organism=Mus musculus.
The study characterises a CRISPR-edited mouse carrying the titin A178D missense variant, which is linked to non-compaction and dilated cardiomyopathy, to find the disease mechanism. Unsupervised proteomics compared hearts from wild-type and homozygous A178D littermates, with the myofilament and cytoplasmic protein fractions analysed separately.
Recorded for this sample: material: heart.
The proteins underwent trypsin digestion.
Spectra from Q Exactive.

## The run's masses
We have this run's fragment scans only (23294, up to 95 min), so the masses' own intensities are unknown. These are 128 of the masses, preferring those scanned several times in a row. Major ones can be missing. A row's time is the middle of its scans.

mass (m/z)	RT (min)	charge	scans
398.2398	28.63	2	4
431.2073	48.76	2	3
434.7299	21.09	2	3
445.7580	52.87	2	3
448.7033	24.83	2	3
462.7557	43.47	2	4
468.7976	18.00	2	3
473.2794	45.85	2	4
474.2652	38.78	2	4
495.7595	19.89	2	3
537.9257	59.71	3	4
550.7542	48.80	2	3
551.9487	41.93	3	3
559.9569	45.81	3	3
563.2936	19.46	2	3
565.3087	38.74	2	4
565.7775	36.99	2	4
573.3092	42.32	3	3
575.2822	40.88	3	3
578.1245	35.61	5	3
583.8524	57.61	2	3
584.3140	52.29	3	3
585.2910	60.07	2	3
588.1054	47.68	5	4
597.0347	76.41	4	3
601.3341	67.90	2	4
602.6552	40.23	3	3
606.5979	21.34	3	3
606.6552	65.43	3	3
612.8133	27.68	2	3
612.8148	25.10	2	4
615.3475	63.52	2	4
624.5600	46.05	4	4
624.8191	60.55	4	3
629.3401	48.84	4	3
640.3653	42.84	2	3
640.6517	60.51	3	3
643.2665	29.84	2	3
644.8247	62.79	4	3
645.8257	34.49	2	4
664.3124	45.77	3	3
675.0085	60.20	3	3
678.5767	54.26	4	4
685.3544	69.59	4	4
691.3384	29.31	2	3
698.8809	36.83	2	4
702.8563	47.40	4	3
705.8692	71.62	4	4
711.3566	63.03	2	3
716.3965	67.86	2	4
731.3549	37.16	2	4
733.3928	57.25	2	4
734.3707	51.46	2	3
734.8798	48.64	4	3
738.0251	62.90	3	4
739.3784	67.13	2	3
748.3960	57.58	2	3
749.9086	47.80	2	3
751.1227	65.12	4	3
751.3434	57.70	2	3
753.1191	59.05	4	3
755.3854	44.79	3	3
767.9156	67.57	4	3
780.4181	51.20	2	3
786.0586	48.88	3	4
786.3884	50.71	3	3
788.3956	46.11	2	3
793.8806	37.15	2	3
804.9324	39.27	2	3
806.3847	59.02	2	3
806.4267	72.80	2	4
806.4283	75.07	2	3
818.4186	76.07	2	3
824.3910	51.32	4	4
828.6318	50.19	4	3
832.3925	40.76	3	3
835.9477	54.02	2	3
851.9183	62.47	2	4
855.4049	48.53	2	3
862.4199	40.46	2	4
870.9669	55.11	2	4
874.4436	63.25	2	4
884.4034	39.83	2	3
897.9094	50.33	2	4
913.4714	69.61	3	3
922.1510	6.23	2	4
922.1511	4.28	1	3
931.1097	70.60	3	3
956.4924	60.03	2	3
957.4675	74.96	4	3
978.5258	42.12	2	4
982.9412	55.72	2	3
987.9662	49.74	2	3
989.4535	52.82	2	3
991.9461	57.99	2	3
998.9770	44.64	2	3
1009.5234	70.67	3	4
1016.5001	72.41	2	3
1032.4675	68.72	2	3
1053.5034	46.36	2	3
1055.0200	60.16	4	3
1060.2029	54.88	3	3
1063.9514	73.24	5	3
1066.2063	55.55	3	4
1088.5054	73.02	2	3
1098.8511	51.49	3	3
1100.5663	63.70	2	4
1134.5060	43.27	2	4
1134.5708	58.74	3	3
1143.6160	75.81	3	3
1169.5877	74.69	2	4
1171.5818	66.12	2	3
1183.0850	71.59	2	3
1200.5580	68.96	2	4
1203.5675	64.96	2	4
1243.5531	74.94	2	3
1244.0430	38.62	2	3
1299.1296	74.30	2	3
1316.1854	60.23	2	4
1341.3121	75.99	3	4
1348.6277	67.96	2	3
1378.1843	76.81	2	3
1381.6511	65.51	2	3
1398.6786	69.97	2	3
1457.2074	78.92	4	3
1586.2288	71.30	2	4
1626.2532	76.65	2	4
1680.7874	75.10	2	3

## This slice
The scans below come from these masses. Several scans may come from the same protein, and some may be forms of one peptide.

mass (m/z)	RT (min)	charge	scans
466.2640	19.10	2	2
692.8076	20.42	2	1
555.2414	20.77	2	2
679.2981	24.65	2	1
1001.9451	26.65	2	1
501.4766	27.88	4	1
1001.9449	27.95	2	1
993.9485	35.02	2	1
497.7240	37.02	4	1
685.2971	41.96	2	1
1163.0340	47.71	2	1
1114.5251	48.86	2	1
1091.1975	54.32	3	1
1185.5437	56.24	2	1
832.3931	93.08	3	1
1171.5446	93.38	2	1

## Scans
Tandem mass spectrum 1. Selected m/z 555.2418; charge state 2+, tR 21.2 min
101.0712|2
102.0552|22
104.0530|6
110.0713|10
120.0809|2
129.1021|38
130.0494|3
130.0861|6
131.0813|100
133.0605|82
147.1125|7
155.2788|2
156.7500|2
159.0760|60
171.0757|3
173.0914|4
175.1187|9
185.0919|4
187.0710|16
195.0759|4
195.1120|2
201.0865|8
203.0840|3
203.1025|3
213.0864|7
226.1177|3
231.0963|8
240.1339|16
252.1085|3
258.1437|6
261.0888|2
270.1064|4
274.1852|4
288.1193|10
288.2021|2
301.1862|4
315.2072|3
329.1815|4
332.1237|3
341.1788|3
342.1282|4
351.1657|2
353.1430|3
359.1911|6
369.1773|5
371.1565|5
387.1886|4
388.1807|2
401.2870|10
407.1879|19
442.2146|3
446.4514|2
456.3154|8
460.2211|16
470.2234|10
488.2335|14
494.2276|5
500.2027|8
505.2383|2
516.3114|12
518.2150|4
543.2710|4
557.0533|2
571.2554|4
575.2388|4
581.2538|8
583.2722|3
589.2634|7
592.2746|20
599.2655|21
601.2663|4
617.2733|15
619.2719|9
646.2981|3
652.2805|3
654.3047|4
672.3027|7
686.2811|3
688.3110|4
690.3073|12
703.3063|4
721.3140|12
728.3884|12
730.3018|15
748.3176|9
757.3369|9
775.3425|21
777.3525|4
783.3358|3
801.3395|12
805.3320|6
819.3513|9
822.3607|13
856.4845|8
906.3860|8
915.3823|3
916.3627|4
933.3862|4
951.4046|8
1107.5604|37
Fragment annotation: 102.0552 -> E immonium; 104.0530 -> M immonium; 131.0813 -> a2+; 133.0605 -> y1+; 159.0760 -> b2+; 173.0914 -> int. AE-CO; 187.0710 -> y2-NH3+; 201.0865 -> int. AE; 203.0840 -> int. MA; 203.1025 -> int. ET-CO; 213.0864 -> int. ET-H2O; 231.0963 -> int. ET; 240.1339 -> int. EK-H2O; 258.1437 -> int. EK; 261.0888 -> int. EM; 270.1064 -> b3-H2O+; 288.1193 -> b3+; 332.1237 -> int. EMA; 341.1788 -> int. TEK-H2O; 359.1911 -> int. TEK; 369.1773 -> int. EKE-H2O; 371.1565 -> b4-H2O+; 387.1886 -> int. EKE; 388.1807 -> b7++; 460.2211 -> int. KEMA; 488.2335 -> int. ETEK; 500.2027 -> b5-H2O+; 518.2150 -> b5+; 575.2388 -> y5-NH3+; 592.2746 -> y5+; 646.2981 -> b6+; 703.3063 -> y6-H2O+; 721.3140 -> y6+; 757.3369 -> b7-H2O+; 775.3425 -> b7+; 805.3320 -> y7-NH3+; 822.3607 -> y7+; 906.3860 -> b8+; 933.3862 -> y8-H2O+; 951.4046 -> y8+
Best candidate: SAETEKEMAN, high, 99%

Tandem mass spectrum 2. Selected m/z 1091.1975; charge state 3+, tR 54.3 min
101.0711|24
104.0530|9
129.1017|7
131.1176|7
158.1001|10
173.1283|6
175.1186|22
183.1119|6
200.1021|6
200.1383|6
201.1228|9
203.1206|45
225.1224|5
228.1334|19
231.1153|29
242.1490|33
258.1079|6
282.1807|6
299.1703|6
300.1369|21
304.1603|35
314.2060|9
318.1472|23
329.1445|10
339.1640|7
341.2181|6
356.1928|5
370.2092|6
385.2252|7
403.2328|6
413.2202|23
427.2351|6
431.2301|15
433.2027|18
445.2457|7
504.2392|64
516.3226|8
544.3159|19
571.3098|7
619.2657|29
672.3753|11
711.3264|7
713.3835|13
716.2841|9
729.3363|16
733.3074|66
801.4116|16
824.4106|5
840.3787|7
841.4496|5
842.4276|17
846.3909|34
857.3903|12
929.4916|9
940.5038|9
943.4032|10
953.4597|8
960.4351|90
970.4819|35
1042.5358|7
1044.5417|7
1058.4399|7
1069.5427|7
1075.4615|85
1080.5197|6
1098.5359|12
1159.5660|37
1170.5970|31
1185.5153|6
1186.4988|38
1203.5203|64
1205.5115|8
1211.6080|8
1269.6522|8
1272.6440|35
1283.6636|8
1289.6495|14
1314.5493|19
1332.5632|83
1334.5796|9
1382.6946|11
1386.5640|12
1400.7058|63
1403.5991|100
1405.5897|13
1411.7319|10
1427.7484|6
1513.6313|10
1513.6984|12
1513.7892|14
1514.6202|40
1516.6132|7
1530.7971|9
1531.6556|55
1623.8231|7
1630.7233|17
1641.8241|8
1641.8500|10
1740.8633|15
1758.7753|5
Fragment annotation: 101.0711 -> Q immonium; 104.0530 -> M immonium; 173.1283 -> int. SL-CO; 175.1186 -> y1+; 183.1119 -> int. SL-H2O; 200.1021 -> int. QA; 200.1383 -> int. QV-CO; 201.1228 -> int. SL; 203.1206 -> a2+; 228.1334 -> int. QV; 231.1153 -> b2+; 242.1490 -> int. LQ; 258.1079 -> int. QE; 299.1703 -> int. VQA; 300.1369 -> b3-H2O+; 304.1603 -> y2+; 314.2060 -> int. SLL; 318.1472 -> b3+; 329.1445 -> int. QAE; 341.2181 -> int. LQV; 356.1928 -> int. QVQ; 370.2092 -> int. QLQ; 403.2328 -> a4+; 413.2202 -> b4-H2O+; 431.2301 -> b4+; 433.2027 -> y3+; 504.2392 -> y4+; 516.3226 -> a5+; 544.3159 -> b5+; 619.2657 -> y5+; 672.3753 -> b6+; 716.2841 -> y6-NH3+; 733.3074 -> y6+; 801.4116 -> b7+; 846.3909 -> y7+; 943.4032 -> y8-NH3+; 960.4351 -> y8+; 1044.5417 -> b9+; 1058.4399 -> y9-NH3+; 1075.4615 -> y9+; 1159.5660 -> b10+; 1185.5153 -> y10-H2O+; 1186.4988 -> y10-NH3+; 1203.5203 -> y10+; 1272.6440 -> b11+; 1314.5493 -> y11-H2O+; 1332.5632 -> y11+; 1382.6946 -> b12-H2O+; 1386.5640 -> y12-NH3+; 1400.7058 -> b12+; 1403.5991 -> y12+; 1513.7892 -> b13+; 1514.6202 -> y13-NH3+; 1531.6556 -> y13+; 1623.8231 -> b14-H2O+; 1630.7233 -> y14+; 1641.8500 -> b14+; 1758.7753 -> y15+
Best candidate: MVSLLQEKN(deam)DLQLQVQAEQDNLNDAEER, fairly high, 90%

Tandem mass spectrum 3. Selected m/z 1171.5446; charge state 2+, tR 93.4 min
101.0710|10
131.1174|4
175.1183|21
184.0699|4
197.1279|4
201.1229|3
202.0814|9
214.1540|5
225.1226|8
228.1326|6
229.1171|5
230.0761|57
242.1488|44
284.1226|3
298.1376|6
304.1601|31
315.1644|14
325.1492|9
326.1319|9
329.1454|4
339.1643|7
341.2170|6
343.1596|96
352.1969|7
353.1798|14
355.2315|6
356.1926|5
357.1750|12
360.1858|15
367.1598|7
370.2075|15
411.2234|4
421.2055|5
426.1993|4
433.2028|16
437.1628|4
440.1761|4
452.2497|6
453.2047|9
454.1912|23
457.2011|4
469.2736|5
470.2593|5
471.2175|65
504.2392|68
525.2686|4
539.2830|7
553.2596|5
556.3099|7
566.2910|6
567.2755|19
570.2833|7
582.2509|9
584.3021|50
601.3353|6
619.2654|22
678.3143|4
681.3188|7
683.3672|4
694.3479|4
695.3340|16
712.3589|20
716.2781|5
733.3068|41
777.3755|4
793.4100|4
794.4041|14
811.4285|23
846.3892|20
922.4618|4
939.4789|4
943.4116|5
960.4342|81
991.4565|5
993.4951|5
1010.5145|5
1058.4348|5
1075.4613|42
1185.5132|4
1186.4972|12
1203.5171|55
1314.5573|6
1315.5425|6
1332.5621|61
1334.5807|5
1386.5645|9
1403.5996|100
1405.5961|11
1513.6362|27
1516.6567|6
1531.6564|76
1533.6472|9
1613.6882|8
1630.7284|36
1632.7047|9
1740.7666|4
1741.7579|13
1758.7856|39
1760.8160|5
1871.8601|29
Against scan 2, this peptide measures about 929.50 Da lighter. Recurring here: scan 2's y8+, y9+, y10+, y11+, y12+, y13+, y14+ and y15+. Shifted by that mass: scan 2's b10+ to 230.0761 (b2+ here), b12+ to 471.2175 (b4+ here), b13+ to 584.3021 (b5+ here), b14+ to 712.3589 (b6+ here).
Fragment annotation: 101.0710 -> Q immonium; 175.1183 -> y1+; 201.1229 -> int. DL-CO; 202.0814 -> a2+; 214.1540 -> int. LQ-CO; 228.1326 -> int. QV; 229.1171 -> int. DL; 230.0761 -> b2+; 242.1488 -> int. LQ; 304.1601 -> y2+; 315.1644 -> a3+; 325.1492 -> b3-H2O+; 326.1319 -> b3-NH3+; 329.1454 -> int. QAE; 341.2170 -> int. LQV; 343.1596 -> b3+; 355.2315 -> int. LQL; 356.1926 -> int. QVQ; 357.1750 -> int. DLQ; 370.2075 -> int. QLQ; 433.2028 -> y3+; 453.2047 -> b4-H2O+; 454.1912 -> b4-NH3+; 457.2011 -> int. QAEQ; 469.2736 -> int. QLQV; 470.2593 -> int. DLQL; 471.2175 -> b4+; 504.2392 -> y4+; 556.3099 -> a5+; 566.2910 -> b5-H2O+; 567.2755 -> b5-NH3+; 584.3021 -> b5+; 619.2654 -> y5+; 694.3479 -> b6-H2O+; 695.3340 -> b6-NH3+; 712.3589 -> b6+; 716.2781 -> y6-NH3+; 733.3068 -> y6+; 793.4100 -> b7-H2O+; 794.4041 -> b7-NH3+; 811.4285 -> b7+; 846.3892 -> y7+; 922.4618 -> b8-NH3+; 939.4789 -> b8+; 943.4116 -> y8-NH3+; 960.4342 -> y8+; 991.4565 -> y17-H2O++; 993.4951 -> b9-NH3+; 1010.5145 -> b9+; 1058.4348 -> y9-NH3+; 1075.4613 -> y9+; 1185.5132 -> y10-H2O+; 1186.4972 -> y10-NH3+; 1203.5171 -> y10+; 1314.5573 -> y11-H2O+; 1315.5425 -> y11-NH3+; 1332.5621 -> y11+; 1386.5645 -> y12-NH3+; 1403.5996 -> y12+; 1513.6362 -> y13-H2O+; 1531.6564 -> y13+; 1613.6882 -> y14-NH3+; 1630.7284 -> y14+; 1740.7666 -> y15-H2O+; 1741.7579 -> y15-NH3+; 1758.7856 -> y15+; 1871.8601 -> y16+
Best candidate: NDLQLQVQAEQDNLNDAEER, high, 99%

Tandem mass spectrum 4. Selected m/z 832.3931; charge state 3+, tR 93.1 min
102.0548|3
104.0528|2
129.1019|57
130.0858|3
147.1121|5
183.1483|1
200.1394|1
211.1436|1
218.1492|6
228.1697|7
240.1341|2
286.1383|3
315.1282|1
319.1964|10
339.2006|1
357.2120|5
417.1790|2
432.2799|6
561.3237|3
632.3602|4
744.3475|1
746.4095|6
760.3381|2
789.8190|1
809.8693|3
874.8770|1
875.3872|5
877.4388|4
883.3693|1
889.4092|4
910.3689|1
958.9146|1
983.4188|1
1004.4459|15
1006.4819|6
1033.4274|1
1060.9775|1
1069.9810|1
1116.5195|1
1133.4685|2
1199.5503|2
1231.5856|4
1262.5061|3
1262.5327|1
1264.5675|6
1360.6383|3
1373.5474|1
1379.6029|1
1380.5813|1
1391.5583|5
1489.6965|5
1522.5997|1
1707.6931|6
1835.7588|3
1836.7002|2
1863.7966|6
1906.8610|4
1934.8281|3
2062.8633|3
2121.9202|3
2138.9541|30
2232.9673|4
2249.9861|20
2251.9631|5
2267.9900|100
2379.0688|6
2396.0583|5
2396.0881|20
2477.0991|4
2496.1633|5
Fragment annotation: 102.0548 -> E immonium; 104.0528 -> M immonium; 129.1019 -> y1-H2O+; 130.0858 -> y1-NH3+; 147.1121 -> y1+; 200.1394 -> y2-H2O+; 211.1436 -> b2-NH3+; 218.1492 -> y2+; 228.1697 -> b2+; 315.1282 -> int. NAE; 319.1964 -> y3+; 339.2006 -> b3-H2O+; 357.2120 -> b3+; 432.2799 -> y4+; 561.3237 -> y5+; 632.3602 -> y6+; 746.4095 -> y7+; 809.8693 -> b13++; 875.3872 -> b14++; 877.4388 -> y8+; 889.4092 -> y15++; 958.9146 -> b16-H2O++; 1004.4459 -> y17++; 1006.4819 -> y9+; 1060.9775 -> y18-H2O++; 1069.9810 -> y18++; 1231.5856 -> b10+; 1264.5675 -> y11+; 1360.6383 -> b11+; 1379.6029 -> y12+; 1489.6965 -> b12+; 1863.7966 -> b15+; 1906.8610 -> y16+; 1934.8281 -> b16+; 2121.9202 -> y18-NH3+; 2138.9541 -> y18+; 2249.9861 -> y19-H2O+; 2267.9900 -> y19+; 2379.0688 -> y20-NH3+; 2396.0881 -> y20+
Best candidate: VKEMTERLEDEEEMNAELTAK, high, 99%

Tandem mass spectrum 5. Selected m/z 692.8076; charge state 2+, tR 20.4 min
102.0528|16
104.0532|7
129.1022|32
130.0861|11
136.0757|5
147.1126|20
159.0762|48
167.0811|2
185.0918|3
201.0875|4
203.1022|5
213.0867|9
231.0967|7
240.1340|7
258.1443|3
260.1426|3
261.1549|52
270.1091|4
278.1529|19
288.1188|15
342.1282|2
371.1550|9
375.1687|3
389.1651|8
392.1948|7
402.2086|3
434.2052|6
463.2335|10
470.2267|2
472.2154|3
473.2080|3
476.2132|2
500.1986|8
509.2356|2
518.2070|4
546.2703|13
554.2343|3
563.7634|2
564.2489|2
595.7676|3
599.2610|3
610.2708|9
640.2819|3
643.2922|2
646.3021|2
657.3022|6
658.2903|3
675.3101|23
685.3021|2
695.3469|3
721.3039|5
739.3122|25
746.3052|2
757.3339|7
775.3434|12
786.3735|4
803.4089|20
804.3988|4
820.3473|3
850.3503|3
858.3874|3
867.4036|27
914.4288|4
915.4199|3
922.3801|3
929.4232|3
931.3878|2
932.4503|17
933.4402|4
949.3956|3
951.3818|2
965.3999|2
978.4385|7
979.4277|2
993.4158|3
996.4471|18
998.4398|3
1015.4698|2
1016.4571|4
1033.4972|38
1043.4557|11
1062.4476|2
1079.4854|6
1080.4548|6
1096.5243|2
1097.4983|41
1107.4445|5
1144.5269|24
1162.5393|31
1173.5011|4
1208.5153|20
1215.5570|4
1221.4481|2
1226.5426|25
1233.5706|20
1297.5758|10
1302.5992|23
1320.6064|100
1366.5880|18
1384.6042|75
Relative to scan 1, this peptide measures about 275.13 Da heavier. The peaks in common include that scan's b2+, b3+, b5+, b6+ and b7+. Moved by the same mass: scan 1's y5+ to 867.4036 (y7+ here), y6+ to 996.4471 (y8+ here), y7+ to 1097.4983 (y9+ here), y8+ to 1226.5426 (y10+ here).
Fragment annotation: 104.0532 -> M immonium; 129.1022 -> y1-H2O+; 130.0861 -> y1-NH3+; 147.1126 -> y1+; 159.0762 -> b2+; 260.1426 -> y2-H2O+; 270.1091 -> b3-H2O+; 278.1529 -> y2+; 288.1188 -> b3+; 371.1550 -> b4-H2O+; 375.1687 -> y3-NH3+; 389.1651 -> b4+; 392.1948 -> y3+; 402.2086 -> y7-CH4SO++; 434.2052 -> y7++; 463.2335 -> y4+; 476.2132 -> int. KEM(ox)A; 500.1986 -> b5-H2O+; 518.2070 -> b5+; 546.2703 -> y5-CH4SO+; 554.2343 -> b10++; 610.2708 -> y5+; 640.2819 -> y11-H2O++; 646.3021 -> b6+; 675.3101 -> y6-CH4SO+; 721.3039 -> y6-H2O+; 739.3122 -> y6+; 757.3339 -> b7-H2O+; 775.3434 -> b7+; 803.4089 -> y7-CH4SO+; 858.3874 -> b8-CH4SO+; 867.4036 -> y7+; 922.3801 -> b8+; 929.4232 -> b9-CH4SO+; 932.4503 -> y8-CH4SO+; 978.4385 -> y8-H2O+; 979.4277 -> y8-NH3+; 993.4158 -> b9+; 996.4471 -> y8+; 1033.4972 -> y9-CH4SO+; 1043.4557 -> b10-CH4SO+; 1079.4854 -> y9-H2O+; 1080.4548 -> y9-NH3+; 1097.4983 -> y9+; 1162.5393 -> y10-CH4SO+; 1208.5153 -> y10-H2O+; 1226.5426 -> y10+; 1233.5706 -> y11-CH4SO+; 1297.5758 -> y11+; 1384.6042 -> prec+
Best candidate: SAETEKEM(ox)ANMK, high, 99%

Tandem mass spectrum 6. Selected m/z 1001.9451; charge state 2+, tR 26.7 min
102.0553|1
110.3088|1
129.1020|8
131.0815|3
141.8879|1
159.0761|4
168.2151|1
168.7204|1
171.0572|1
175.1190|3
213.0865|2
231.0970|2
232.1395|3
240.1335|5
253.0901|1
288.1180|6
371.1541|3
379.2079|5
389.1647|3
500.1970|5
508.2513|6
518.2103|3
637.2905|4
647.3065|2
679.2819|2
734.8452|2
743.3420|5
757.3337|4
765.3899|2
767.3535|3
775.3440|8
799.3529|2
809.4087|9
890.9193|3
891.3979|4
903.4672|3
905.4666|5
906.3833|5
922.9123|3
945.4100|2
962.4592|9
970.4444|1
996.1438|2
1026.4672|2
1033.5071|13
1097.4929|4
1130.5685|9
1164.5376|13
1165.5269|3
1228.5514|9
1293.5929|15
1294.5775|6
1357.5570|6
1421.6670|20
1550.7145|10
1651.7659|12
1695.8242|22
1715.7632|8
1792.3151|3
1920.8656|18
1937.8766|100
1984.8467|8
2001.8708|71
Relative to scan 5, the neutral mass is about 618.28 Da heavier. Recurring here: scan 5's b2+, b3+, b4+, b5+ and b7+. Moved by the same mass, divided by the ion's charge: that scan's y1+ to 765.3899 (y6+ here), y5+ to 1228.5514 (y10+ here), y7++ to 743.3420 (y12++ here), y9+ to 1715.7632 (y14+ here).
Fragment annotation: 102.0553 -> E immonium; 131.0815 -> a2+; 159.0761 -> b2+; 175.1190 -> y1+; 232.1395 -> y2+; 288.1180 -> b3+; 371.1541 -> b4-H2O+; 379.2079 -> y3+; 389.1647 -> b4+; 500.1970 -> b5-H2O+; 508.2513 -> y4+; 518.2103 -> b5+; 637.2905 -> y5+; 743.3420 -> y12++; 757.3337 -> b7-H2O+; 765.3899 -> y6+; 775.3440 -> b7+; 799.3529 -> y13-NH3++; 906.3833 -> b8+; 922.9123 -> y15++; 1026.4672 -> y8+; 1033.5071 -> y9-CH4SO+; 1097.4929 -> y9+; 1164.5376 -> y10-CH4SO+; 1228.5514 -> y10+; 1293.5929 -> y11-CH4SO+; 1550.7145 -> y13-CH4SO+; 1651.7659 -> y14-CH4SO+; 1715.7632 -> y14+
Best candidate: SAETEKEMANM(ox)KEEFGR, high, 99%

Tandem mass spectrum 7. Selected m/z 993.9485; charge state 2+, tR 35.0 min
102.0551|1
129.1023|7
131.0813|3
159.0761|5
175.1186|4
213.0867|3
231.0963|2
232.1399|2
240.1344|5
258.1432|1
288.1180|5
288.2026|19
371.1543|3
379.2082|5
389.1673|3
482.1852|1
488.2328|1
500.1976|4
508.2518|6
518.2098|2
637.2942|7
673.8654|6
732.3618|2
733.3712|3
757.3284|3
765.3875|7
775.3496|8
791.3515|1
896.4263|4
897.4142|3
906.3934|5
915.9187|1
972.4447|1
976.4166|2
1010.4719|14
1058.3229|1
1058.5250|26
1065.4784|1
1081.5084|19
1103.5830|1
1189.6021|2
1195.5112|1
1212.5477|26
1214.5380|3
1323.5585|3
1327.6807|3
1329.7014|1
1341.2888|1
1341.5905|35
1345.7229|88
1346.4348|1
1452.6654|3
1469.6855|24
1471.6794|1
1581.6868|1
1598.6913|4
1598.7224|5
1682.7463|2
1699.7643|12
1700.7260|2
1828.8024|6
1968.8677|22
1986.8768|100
Relative to scan 6, this peptide measures about 15.99 Da lighter. Recurring here: scan 6's b7+, b8+, y1+, y2+, y3+, y4+, y5+ and y6+. Moved by the same mass: scan 6's y8+ to 1010.4719, y9+ to 1081.5084, y10+ to 1212.5477, y14+ to 1699.7643.
Fragment annotation: 102.0551 -> E immonium; 131.0813 -> a2+; 159.0761 -> b2+; 175.1186 -> y1+; 213.0867 -> int. ET-H2O; 231.0963 -> int. ET; 232.1399 -> y2+; 240.1344 -> int. EK-H2O; 258.1432 -> int. EK; 288.1180 -> b3+; 371.1543 -> b4-H2O+; 379.2082 -> y3+; 389.1673 -> b4+; 488.2328 -> int. ETEK; 500.1976 -> b5-H2O+; 508.2518 -> y4+; 518.2098 -> b5+; 637.2942 -> y5+; 757.3284 -> b7-H2O+; 765.3875 -> y6+; 775.3496 -> b7+; 791.3515 -> y13-NH3++; 896.4263 -> y7+; 906.3934 -> b8+; 1010.4719 -> y8+; 1081.5084 -> y9+; 1195.5112 -> y10-NH3+; 1212.5477 -> y10+; 1341.5905 -> y11+; 1452.6654 -> y12-NH3+; 1469.6855 -> y12+; 1581.6868 -> y13-NH3+; 1598.7224 -> y13+; 1682.7463 -> y14-NH3+; 1699.7643 -> y14+; 1828.8024 -> y15+; 1986.8768 -> prec+
Best candidate: SAETEKEMANMKEEFGR, high, 99%

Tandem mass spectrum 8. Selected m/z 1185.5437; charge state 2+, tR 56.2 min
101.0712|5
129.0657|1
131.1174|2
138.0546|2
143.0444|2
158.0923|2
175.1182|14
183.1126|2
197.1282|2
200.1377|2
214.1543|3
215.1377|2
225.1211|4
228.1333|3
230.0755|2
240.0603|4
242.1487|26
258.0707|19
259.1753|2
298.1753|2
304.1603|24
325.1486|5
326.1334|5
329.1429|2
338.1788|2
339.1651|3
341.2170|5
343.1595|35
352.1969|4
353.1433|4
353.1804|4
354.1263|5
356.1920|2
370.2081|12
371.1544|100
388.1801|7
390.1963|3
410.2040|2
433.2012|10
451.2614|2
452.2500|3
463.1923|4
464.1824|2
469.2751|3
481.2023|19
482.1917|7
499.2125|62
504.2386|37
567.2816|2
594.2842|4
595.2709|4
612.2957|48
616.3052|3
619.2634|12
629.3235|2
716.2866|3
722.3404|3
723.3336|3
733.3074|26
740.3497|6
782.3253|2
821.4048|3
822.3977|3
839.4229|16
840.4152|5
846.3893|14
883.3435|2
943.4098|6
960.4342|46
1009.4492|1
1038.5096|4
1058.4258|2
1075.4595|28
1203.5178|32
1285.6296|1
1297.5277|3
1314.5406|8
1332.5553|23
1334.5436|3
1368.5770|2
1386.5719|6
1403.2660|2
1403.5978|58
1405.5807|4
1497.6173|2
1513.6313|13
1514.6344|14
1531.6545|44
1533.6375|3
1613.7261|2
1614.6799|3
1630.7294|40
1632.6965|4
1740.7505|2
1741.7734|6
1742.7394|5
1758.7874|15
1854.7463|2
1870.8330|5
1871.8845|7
Against scan 3, this peptide measures about 28.00 Da heavier. Shared peaks include that scan's y8+, y9+, y10+, y11+, y12+, y13+, y14+ and y15+. Moved by the same mass: that scan's b2+ to 258.0707, b3+ to 371.1544, b4+ to 499.2125, b5+ to 612.2957, b6+ to 740.3497.
Fragment annotation: 101.0712 -> Q immonium; 143.0444 -> b1+; 158.0923 -> y1-NH3+; 175.1182 -> y1+; 200.1377 -> int. QV-CO; 214.1543 -> int. LQ-CO; 228.1333 -> int. QV; 230.0755 -> a2+; 240.0603 -> b2-H2O+; 242.1487 -> int. LQ; 258.0707 -> b2+; 304.1603 -> y2+; 329.1429 -> int. QAE; 341.2170 -> int. LQV; 343.1595 -> a3+; 353.1433 -> b3-H2O+; 354.1263 -> b3-NH3+; 356.1920 -> int. QVQ; 370.2081 -> int. QLQ; 371.1544 -> b3+; 433.2012 -> y3+; 469.2751 -> int. QLQV; 481.2023 -> b4-H2O+; 499.2125 -> b4+; 504.2386 -> y4+; 594.2842 -> b5-H2O+; 595.2709 -> b5-NH3+; 612.2957 -> b5+; 619.2634 -> y5+; 716.2866 -> y6-NH3+; 722.3404 -> b6-H2O+; 723.3336 -> b6-NH3+; 733.3074 -> y6+; 740.3497 -> b6+; 821.4048 -> b7-H2O+; 822.3977 -> b7-NH3+; 839.4229 -> b7+; 846.3893 -> y7+; 943.4098 -> y8-NH3+; 960.4342 -> y8+; 1038.5096 -> b9+; 1058.4258 -> y9-NH3+; 1075.4595 -> y9+; 1203.5178 -> y10+; 1314.5406 -> y11-H2O+; 1332.5553 -> y11+; 1386.5719 -> y12-NH3+; 1403.5978 -> y12+; 1513.6313 -> y13-H2O+; 1514.6344 -> y13-NH3+; 1531.6545 -> y13+; 1630.7294 -> y14+; 1758.7874 -> y15+
Best candidate: (fo)-NDLQLQVQAEQDNLNDAEER, low, 60%; or other, low, 40%

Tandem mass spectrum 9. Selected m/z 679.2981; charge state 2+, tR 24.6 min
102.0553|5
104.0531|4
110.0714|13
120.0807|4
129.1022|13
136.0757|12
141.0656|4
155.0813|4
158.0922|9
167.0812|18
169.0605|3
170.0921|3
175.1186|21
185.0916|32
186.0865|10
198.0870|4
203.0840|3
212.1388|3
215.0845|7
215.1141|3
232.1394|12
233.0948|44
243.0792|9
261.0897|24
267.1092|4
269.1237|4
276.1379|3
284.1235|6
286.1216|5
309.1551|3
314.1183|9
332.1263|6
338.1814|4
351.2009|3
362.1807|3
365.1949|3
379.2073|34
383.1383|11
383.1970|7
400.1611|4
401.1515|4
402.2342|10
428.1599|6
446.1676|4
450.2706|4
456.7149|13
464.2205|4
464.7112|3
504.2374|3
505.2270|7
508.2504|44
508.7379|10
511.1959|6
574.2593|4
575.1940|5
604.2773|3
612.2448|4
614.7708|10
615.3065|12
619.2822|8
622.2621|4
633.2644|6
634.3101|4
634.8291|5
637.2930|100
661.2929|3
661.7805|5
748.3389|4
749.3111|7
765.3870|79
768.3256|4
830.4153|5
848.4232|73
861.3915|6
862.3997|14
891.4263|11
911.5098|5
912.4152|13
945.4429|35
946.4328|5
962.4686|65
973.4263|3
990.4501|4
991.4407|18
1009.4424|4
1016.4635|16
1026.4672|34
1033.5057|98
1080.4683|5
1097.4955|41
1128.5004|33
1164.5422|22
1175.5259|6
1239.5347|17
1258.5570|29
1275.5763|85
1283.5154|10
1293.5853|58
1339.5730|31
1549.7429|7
Compared with scan 6, the neutral mass is about 645.29 Da lighter. Recurring here: that scan's y1+, y2+, y3+, y4+, y5+, y6+, y8+ and y9+. Shifted by that mass: that scan's b8+ to 261.0897 (b2+ here).
Fragment annotation: 102.0553 -> a1+; 104.0531 -> M immonium; 120.0807 -> F immonium; 158.0922 -> y1-NH3+; 175.1186 -> y1+; 215.1141 -> y2-NH3+; 232.1394 -> y2+; 233.0948 -> a2+; 243.0792 -> b2-H2O+; 261.0897 -> b2+; 314.1183 -> b3-H2O+; 332.1263 -> b3+; 362.1807 -> y3-NH3+; 379.2073 -> y3+; 383.1970 -> y6++; 428.1599 -> b4-H2O+; 446.1676 -> b4+; 456.7149 -> y7++; 505.2270 -> y8-NH3++; 508.2504 -> y4+; 575.1940 -> b5-H2O+; 614.7708 -> y10++; 619.2822 -> y5-H2O+; 637.2930 -> y5+; 765.3870 -> y6+; 848.4232 -> y7-CH4SO+; 912.4152 -> y7+; 962.4686 -> y8-CH4SO+; 1009.4424 -> y8-NH3+; 1026.4672 -> y8+; 1033.5057 -> y9-CH4SO+; 1080.4683 -> y9-NH3+; 1097.4955 -> y9+; 1164.5422 -> y10-CH4SO+
Best candidate: EMANM(ox)KEEFGR, high, 99%

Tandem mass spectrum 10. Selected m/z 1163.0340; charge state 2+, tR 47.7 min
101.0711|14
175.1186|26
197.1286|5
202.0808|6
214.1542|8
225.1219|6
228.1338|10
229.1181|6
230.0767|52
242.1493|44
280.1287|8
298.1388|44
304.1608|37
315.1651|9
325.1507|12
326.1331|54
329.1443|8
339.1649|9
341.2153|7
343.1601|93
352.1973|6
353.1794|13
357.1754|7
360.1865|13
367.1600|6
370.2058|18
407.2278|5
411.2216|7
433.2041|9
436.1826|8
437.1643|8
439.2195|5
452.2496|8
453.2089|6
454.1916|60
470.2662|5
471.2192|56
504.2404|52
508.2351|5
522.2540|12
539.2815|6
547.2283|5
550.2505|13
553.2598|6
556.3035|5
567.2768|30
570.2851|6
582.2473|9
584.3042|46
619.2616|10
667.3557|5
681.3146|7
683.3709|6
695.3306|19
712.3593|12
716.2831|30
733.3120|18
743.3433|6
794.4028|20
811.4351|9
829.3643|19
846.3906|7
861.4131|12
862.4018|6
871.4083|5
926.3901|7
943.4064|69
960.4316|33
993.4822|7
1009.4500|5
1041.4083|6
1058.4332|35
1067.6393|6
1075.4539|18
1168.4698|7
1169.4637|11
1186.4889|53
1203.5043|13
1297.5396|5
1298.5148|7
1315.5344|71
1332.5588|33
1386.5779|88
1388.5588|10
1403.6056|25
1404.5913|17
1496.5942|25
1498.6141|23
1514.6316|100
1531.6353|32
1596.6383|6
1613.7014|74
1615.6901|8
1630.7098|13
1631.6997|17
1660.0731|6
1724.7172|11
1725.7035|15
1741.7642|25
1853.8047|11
Compared with scan 3, the neutral mass is about 17.02 Da lighter. Shared peaks include that scan's b7+, y1+, y2+, y3+, y4+, y5+, y6+ and y7+. Shifted by that mass: that scan's y8+ to 943.4064, y9+ to 1058.4332, y10+ to 1186.4889, y11+ to 1315.5344, y12+ to 1386.5779.
Fragment annotation: 101.0711 -> Q immonium; 175.1186 -> y1+; 202.0808 -> a2+; 214.1542 -> int. LQ-CO; 228.1338 -> int. QV; 229.1181 -> int. DL; 230.0767 -> b2+; 242.1493 -> int. LQ; 304.1608 -> y2+; 315.1651 -> a3+; 325.1507 -> b3-H2O+; 326.1331 -> b3-NH3+; 329.1443 -> int. QAE; 341.2153 -> int. LQV; 343.1601 -> b3+; 357.1754 -> int. DLQ; 370.2058 -> int. QLQ; 433.2041 -> y3+; 453.2089 -> b4-H2O+; 454.1916 -> b4-NH3+; 471.2192 -> b4+; 504.2404 -> y4+; 556.3035 -> a5+; 567.2768 -> b5-NH3+; 584.3042 -> b5+; 619.2616 -> y5+; 695.3306 -> b6-NH3+; 712.3593 -> b6+; 716.2831 -> y6-NH3+; 733.3120 -> y6+; 794.4028 -> b7-NH3+; 811.4351 -> b7+; 829.3643 -> y7-NH3+; 846.3906 -> y7+; 926.3901 -> y8-NH3+; 943.4064 -> y8+; 1041.4083 -> y9-NH3+; 1058.4332 -> y9+; 1168.4698 -> y10-H2O+; 1169.4637 -> y10-NH3+; 1186.4889 -> y10+; 1297.5396 -> y11-H2O+; 1298.5148 -> y11-NH3+; 1315.5344 -> y11+; 1386.5779 -> y12+; 1514.6316 -> y13+; 1613.7014 -> y14+; 1724.7172 -> y15-NH3+; 1741.7642 -> y15+
Best candidate: NDLQLQVQAEQDN(-nh3)LNDAEER, low, 60%; or NDLQLQVQAEQDNLN(-nh3)DAEER, very low, 10%; or other, very low, 30%
The peaks do not settle the modification site.

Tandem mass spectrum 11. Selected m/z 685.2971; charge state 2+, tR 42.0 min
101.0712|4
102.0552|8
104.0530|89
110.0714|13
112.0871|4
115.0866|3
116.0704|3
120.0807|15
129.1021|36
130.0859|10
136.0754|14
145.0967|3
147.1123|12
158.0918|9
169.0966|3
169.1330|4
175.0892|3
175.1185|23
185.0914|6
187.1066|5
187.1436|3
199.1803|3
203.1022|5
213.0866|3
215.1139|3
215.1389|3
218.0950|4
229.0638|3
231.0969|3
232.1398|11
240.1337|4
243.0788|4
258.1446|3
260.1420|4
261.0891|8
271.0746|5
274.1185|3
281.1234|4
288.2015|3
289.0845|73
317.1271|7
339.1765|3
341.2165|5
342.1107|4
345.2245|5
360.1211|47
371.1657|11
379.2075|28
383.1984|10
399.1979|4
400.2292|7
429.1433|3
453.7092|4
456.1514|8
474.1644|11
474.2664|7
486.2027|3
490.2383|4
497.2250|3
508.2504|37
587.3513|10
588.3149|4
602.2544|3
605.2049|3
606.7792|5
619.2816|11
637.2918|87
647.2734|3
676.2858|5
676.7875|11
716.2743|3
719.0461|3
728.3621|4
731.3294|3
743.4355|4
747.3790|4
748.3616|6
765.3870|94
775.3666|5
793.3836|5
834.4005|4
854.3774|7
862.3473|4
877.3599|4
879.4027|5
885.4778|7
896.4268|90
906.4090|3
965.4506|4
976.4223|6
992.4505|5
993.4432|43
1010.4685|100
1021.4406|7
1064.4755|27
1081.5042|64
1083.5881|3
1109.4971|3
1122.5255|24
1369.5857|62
Compared with scan 9, this peptide measures about 12.00 Da heavier. The peaks in common include scan 9's y1+, y2+, y3+, y4+, y5+, y6+ and y6++.
Fragment annotation: 102.0552 -> E immonium; 104.0530 -> M immonium; 112.0871 -> R-NH3 immonium; 120.0807 -> F immonium; 158.0918 -> y1-NH3+; 175.1185 -> y1+; 215.1139 -> y2-NH3+; 232.1398 -> y2+; 240.1337 -> int. KE-H2O; 258.1446 -> int. KE; 260.1420 -> int. MK; 261.0891 -> a2+; 271.0746 -> b2-H2O+; 289.0845 -> b2+; 317.1271 -> int. MAN; 342.1107 -> b3-H2O+; 360.1211 -> b3+; 379.2075 -> y3+; 383.1984 -> y6++; 456.1514 -> b4-H2O+; 474.1644 -> b4+; 490.2383 -> y4-H2O+; 497.2250 -> y8-NH3++; 508.2504 -> y4+; 605.2049 -> b5+; 606.7792 -> y10++; 619.2816 -> y5-H2O+; 637.2918 -> y5+; 676.2858 -> prec-H2O++; 676.7875 -> prec-NH3++; 716.2743 -> b6-NH3+; 747.3790 -> y6-H2O+; 748.3616 -> y6-NH3+; 765.3870 -> y6+; 862.3473 -> b7+; 879.4027 -> y7-NH3+; 896.4268 -> y7+; 992.4505 -> y8-H2O+; 993.4432 -> y8-NH3+; 1010.4685 -> y8+; 1064.4755 -> y9-NH3+; 1081.5042 -> y9+; 1369.5857 -> prec+
Best candidate: (fo)-EMANMKEEFGR, fairly high, 90%

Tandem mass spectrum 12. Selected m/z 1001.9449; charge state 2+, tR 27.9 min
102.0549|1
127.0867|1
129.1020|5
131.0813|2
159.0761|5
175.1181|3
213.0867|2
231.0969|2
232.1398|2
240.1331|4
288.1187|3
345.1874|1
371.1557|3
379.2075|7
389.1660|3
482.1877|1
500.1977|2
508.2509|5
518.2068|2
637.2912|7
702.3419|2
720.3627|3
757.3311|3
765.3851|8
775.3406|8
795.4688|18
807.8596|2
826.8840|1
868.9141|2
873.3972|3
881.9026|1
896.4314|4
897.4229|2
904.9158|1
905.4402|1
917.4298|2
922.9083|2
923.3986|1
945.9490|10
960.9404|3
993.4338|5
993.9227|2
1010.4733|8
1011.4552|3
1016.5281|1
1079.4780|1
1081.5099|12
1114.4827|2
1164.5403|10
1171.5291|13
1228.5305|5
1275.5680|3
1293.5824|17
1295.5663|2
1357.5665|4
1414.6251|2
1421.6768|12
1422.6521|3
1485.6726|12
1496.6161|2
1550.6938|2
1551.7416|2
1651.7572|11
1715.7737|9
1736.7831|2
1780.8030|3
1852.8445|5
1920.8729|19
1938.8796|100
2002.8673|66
The same precursor as scan 6. A modification may sit on another residue here, which would move the fragments between the two sites. Recurring here: that scan's y2+, y3+, y4+, y5+, y6+, y10+, y14+ and y15++.
Fragment annotation: 102.0549 -> E immonium; 131.0813 -> a2+; 159.0761 -> b2+; 175.1181 -> y1+; 232.1398 -> y2+; 288.1187 -> b3+; 371.1557 -> b4-H2O+; 379.2075 -> y3+; 389.1660 -> b4+; 500.1977 -> b5-H2O+; 508.2509 -> y4+; 518.2068 -> b5+; 637.2912 -> y5+; 757.3311 -> b7-H2O+; 765.3851 -> y6+; 775.3406 -> b7+; 807.8596 -> y13++; 896.4314 -> y7+; 922.9083 -> y15++; 1010.4733 -> y8+; 1081.5099 -> y9+; 1164.5403 -> y10-CH4SO+; 1228.5305 -> y10+; 1293.5824 -> y11-CH4SO+; 1357.5665 -> y11+; 1421.6768 -> y12-CH4SO+; 1485.6726 -> y12+; 1715.7737 -> y14+; 1780.8030 -> y15-CH4SO+; 2002.8673 -> prec+
Best candidate: SAETEKEM(ox)ANMKEEFGR, high, 99%

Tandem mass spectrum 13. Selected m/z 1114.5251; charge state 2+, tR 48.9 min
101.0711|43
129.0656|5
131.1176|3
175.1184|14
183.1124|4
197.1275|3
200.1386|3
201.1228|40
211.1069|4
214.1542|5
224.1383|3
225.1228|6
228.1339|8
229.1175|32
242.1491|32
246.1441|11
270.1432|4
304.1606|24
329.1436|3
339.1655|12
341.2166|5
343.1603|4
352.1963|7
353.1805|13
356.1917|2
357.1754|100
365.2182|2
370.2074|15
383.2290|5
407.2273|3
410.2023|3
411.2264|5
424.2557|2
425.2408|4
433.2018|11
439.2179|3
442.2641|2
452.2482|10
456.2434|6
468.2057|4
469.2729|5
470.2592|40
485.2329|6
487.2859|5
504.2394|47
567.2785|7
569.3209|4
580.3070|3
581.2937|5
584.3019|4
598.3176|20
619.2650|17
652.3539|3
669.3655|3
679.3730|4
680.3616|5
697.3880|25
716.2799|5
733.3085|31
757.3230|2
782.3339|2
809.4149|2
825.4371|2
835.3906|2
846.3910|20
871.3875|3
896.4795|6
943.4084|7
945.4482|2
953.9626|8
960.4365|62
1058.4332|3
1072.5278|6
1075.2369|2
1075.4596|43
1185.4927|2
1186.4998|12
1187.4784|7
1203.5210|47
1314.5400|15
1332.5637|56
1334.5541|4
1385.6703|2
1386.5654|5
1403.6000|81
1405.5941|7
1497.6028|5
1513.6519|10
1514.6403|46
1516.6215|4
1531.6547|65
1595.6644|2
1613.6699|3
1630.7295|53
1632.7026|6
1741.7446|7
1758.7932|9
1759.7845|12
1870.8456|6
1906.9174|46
Relative to scan 3, the neutral mass is about 114.04 Da lighter. The peaks in common include scan 3's y8+, y9+, y10+, y11+, y12+, y13+, y14+ and y15+. Moved by the same mass: that scan's b3+ to 229.1175 (b2+ here), b4+ to 357.1754 (b3+ here), b5+ to 470.2592 (b4+ here), b6+ to 598.3176 (b5+ here), b7+ to 697.3880 (b6+ here).
Fragment annotation: 101.0711 -> Q immonium; 175.1184 -> y1+; 200.1386 -> int. QV-CO; 201.1228 -> a2+; 211.1069 -> b2-H2O+; 214.1542 -> int. LQ-CO; 228.1339 -> int. QV; 229.1175 -> b2+; 242.1491 -> int. LQ; 304.1606 -> y2+; 329.1436 -> int. QAE; 339.1655 -> b3-H2O+; 341.2166 -> int. LQV; 343.1603 -> int. DNL; 356.1917 -> int. QVQ; 357.1754 -> b3+; 370.2074 -> int. QLQ; 433.2018 -> y3+; 442.2641 -> a4+; 452.2482 -> b4-H2O+; 469.2729 -> int. QLQV; 470.2592 -> b4+; 504.2394 -> y4+; 580.3070 -> b5-H2O+; 581.2937 -> b5-NH3+; 598.3176 -> b5+; 619.2650 -> y5+; 679.3730 -> b6-H2O+; 680.3616 -> b6-NH3+; 697.3880 -> b6+; 716.2799 -> y6-NH3+; 733.3085 -> y6+; 757.3230 -> y13-H2O++; 825.4371 -> b7+; 846.3910 -> y7+; 871.3875 -> y15-NH3++; 896.4795 -> b8+; 943.4084 -> y8-NH3+; 960.4365 -> y8+; 1058.4332 -> y9-NH3+; 1075.4596 -> y9+; 1186.4998 -> y10-NH3+; 1203.5210 -> y10+; 1314.5400 -> y11-H2O+; 1332.5637 -> y11+; 1386.5654 -> y12-NH3+; 1403.6000 -> y12+; 1513.6519 -> y13-H2O+; 1514.6403 -> y13-NH3+; 1531.6547 -> y13+; 1630.7295 -> y14+; 1741.7446 -> y15-NH3+; 1758.7932 -> y15+; 1759.7845 -> y15+ iso1
Best candidate: DLQLQVQAEQDNLNDAEER, high, 99%

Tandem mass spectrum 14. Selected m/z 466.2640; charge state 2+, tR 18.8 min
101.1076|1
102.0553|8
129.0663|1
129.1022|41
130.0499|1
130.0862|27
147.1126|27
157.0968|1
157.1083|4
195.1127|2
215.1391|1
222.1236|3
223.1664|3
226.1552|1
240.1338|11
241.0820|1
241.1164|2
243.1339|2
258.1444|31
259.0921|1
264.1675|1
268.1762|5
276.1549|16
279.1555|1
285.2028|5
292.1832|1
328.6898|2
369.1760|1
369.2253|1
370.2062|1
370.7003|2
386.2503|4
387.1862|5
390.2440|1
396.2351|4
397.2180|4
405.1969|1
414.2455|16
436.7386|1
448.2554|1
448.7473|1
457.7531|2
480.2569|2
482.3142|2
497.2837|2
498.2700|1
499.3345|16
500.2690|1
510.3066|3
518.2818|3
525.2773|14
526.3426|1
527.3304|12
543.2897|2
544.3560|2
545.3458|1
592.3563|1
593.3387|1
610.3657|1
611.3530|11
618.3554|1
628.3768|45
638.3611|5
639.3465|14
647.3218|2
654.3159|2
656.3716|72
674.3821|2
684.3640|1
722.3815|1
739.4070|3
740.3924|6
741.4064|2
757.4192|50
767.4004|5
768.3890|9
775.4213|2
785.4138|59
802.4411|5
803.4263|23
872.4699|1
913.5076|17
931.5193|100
Fragment annotation: 101.1076 -> K immonium; 102.0553 -> E immonium; 129.1022 -> y1-H2O+; 130.0862 -> y1-NH3+; 147.1126 -> y1+; 215.1391 -> int. EL-CO; 241.0820 -> int. EE-H2O; 243.1339 -> int. EL; 258.1444 -> y2-H2O+; 259.0921 -> int. EE; 264.1675 -> b4++; 268.1762 -> b2-NH3+; 276.1549 -> y2+; 285.2028 -> b2+; 328.6898 -> b5++; 386.2503 -> a3+; 387.1862 -> y3-H2O+; 396.2351 -> b3-H2O+; 397.2180 -> b3-NH3+; 405.1969 -> y3+; 414.2455 -> b3+; 457.7531 -> prec-NH3++; 499.3345 -> a4+; 500.2690 -> y4-H2O+; 510.3066 -> b4-NH3+; 518.2818 -> y4+; 527.3304 -> b4+; 628.3768 -> a5+; 638.3611 -> b5-H2O+; 639.3465 -> b5-NH3+; 647.3218 -> y5+; 656.3716 -> b5+; 757.4192 -> a6+; 767.4004 -> b6-H2O+; 768.3890 -> b6-NH3+; 775.4213 -> y6+; 785.4138 -> b6+; 931.5193 -> prec+
Best candidate: RKELEEK, high, 99%

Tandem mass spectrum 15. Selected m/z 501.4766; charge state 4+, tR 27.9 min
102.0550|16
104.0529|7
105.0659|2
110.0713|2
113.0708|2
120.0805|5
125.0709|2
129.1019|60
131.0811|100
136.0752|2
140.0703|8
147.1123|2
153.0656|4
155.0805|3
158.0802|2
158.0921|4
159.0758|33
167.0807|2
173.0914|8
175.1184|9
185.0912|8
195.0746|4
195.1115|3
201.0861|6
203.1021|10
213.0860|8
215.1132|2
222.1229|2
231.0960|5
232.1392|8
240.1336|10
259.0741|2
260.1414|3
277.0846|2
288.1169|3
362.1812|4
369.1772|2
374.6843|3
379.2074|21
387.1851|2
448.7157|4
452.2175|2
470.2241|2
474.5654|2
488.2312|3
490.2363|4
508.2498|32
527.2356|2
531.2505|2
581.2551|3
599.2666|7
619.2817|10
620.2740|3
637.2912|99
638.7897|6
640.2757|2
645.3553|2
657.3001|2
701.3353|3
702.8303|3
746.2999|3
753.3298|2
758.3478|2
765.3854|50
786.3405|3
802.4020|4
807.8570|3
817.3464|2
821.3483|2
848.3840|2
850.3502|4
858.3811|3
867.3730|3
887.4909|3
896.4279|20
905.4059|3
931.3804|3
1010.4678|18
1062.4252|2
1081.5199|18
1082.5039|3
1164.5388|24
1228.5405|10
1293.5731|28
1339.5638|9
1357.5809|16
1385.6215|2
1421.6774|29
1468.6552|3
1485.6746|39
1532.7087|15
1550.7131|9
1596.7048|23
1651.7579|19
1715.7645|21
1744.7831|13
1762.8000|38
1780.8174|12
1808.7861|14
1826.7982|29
Same neutral mass as scan 6, at another charge. A modification may sit on another residue here, which would move the fragments between the two sites. Shared peaks include scan 6's y1+, y2+, y3+, y4+, y5+, y6+, y10+ and y14+.
Fragment annotation: 102.0550 -> E immonium; 104.0529 -> M immonium; 120.0805 -> F immonium; 131.0811 -> a2+; 158.0921 -> y1-NH3+; 159.0758 -> b2+; 173.0914 -> int. AE-CO; 175.1184 -> y1+; 201.0861 -> int. AE; 203.1021 -> int. ET-CO; 213.0860 -> int. ET-H2O; 215.1132 -> y2-NH3+; 231.0960 -> int. ET; 232.1392 -> y2+; 259.0741 -> int. EM(ox)-H2O; 260.1414 -> int. MK; 277.0846 -> int. EM(ox); 288.1169 -> b3+; 362.1812 -> y3-NH3+; 369.1772 -> int. EKE-H2O; 374.6843 -> y6-NH3++; 379.2074 -> y3+; 387.1851 -> int. EKE; 448.7157 -> y7++; 488.2312 -> int. ETEK; 490.2363 -> y4-H2O+; 508.2498 -> y4+; 619.2817 -> y5-H2O+; 637.2912 -> y5+; 765.3854 -> y6+; 807.8570 -> y13++; 858.3811 -> y14++; 896.4279 -> y7+; 1010.4678 -> y8+; 1164.5388 -> y10-CH4SO+; 1228.5405 -> y10+; 1339.5638 -> y11-H2O+; 1357.5809 -> y11+; 1421.6774 -> y12-CH4SO+; 1468.6552 -> y12-NH3+; 1485.6746 -> y12+; 1550.7131 -> y13-CH4SO+; 1596.7048 -> y13-H2O+; 1651.7579 -> y14-CH4SO+; 1715.7645 -> y14+; 1780.8174 -> y15-CH4SO+; 1826.7982 -> y15-H2O+
Best candidate: SAETEKEM(ox)ANMKEEFGR, high, 99%

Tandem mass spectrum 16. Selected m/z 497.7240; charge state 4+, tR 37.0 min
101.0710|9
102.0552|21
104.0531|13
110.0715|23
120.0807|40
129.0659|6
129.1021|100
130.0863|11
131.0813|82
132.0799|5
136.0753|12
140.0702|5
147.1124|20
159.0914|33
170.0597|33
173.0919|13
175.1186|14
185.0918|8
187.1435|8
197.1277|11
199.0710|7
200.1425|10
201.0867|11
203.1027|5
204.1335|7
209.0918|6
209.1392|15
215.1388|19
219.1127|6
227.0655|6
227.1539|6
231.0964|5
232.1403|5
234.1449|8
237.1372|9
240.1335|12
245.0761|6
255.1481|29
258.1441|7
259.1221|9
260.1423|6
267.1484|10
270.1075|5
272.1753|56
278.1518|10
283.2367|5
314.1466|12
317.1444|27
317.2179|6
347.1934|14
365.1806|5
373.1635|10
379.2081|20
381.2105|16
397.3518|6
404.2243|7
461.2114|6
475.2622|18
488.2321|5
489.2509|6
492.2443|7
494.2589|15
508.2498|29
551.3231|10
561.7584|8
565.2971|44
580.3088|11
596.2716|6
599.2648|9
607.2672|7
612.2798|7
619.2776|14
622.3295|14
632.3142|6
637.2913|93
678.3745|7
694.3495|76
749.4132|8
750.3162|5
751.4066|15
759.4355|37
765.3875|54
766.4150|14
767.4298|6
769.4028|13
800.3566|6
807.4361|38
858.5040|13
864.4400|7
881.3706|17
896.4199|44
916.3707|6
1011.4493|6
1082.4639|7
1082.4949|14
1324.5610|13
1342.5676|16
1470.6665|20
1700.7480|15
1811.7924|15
Relative to scan 7, the neutral mass is about 0.98 Da heavier. The peaks in common include that scan's y1+, y2+, y3+, y4+, y5+, y6+ and y7+. Moved by the same mass: scan 7's y8+ to 1011.4493, y9+ to 1082.4949, y11+ to 1342.5676, y12+ to 1470.6665, y14+ to 1700.7480.
Fragment annotation: 102.0552 -> E immonium; 104.0531 -> M immonium; 120.0807 -> F immonium; 131.0813 -> a2+; 175.1186 -> y1+; 232.1403 -> y2+; 270.1075 -> b3-H2O+; 379.2081 -> y3+; 488.2321 -> int. ETEK; 508.2498 -> y4+; 607.2672 -> y10++; 619.2776 -> y5-H2O+; 637.2913 -> y5+; 765.3875 -> y6+; 800.3566 -> y13++; 896.4199 -> y7+; 1011.4493 -> y8+; 1082.4949 -> y9+; 1324.5610 -> y11-H2O+; 1342.5676 -> y11+; 1470.6665 -> y12+; 1700.7480 -> y14+; 1811.7924 -> y15-H2O+
Best candidate: SAETEKEMAN(deam)MKEEFGR, high, 98%

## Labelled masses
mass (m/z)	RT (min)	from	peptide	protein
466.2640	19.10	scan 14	RKELEEK	Myh6 (or a close relative)
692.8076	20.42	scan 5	SAETEKEM(ox)ANMK	Myh6 (or a close relative)
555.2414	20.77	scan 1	SAETEKEMAN	Myh6 (or a close relative)
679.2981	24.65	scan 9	EMANM(ox)KEEFGR	Myh6
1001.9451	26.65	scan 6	SAETEKEMANM(ox)KEEFGR	Myh6
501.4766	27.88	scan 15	SAETEKEM(ox)ANMKEEFGR	Myh6
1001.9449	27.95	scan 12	SAETEKEM(ox)ANMKEEFGR	Myh6
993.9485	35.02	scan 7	SAETEKEMANMKEEFGR	Myh6
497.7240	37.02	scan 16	SAETEKEMAN(deam)MKEEFGR	Myh6
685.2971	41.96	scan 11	(fo)-EMANMKEEFGR	Myh6
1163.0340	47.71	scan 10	NDLQLQVQAEQDN(-nh3)LNDAEER (uncertain)	Myh6, if the peptide is right
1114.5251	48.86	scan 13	DLQLQVQAEQDNLNDAEER	Myh6
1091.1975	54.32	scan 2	MVSLLQEKN(deam)DLQLQVQAEQDNLNDAEER	Myh6
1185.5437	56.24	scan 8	(fo)-NDLQLQVQAEQDNLNDAEER (uncertain)	Myh6, if the peptide is right
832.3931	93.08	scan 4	VKEMTERLEDEEEMNAELTAK	Myh6 (or a close relative)
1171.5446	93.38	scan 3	NDLQLQVQAEQDNLNDAEER	Myh6

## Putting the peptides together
- Scans 1, 2, 3, 4, 5, 6, 7, 9, 11, 12, 13, 14, 15 and 16: 9 peptides of Myosin-6 (Myh6, Q02566). These scans cover residues 844-860, 872-906 and 921-941 of its 1938 residues. 4 of the peptides could also come from a close relative. Scans 8 and 10 may belong here too.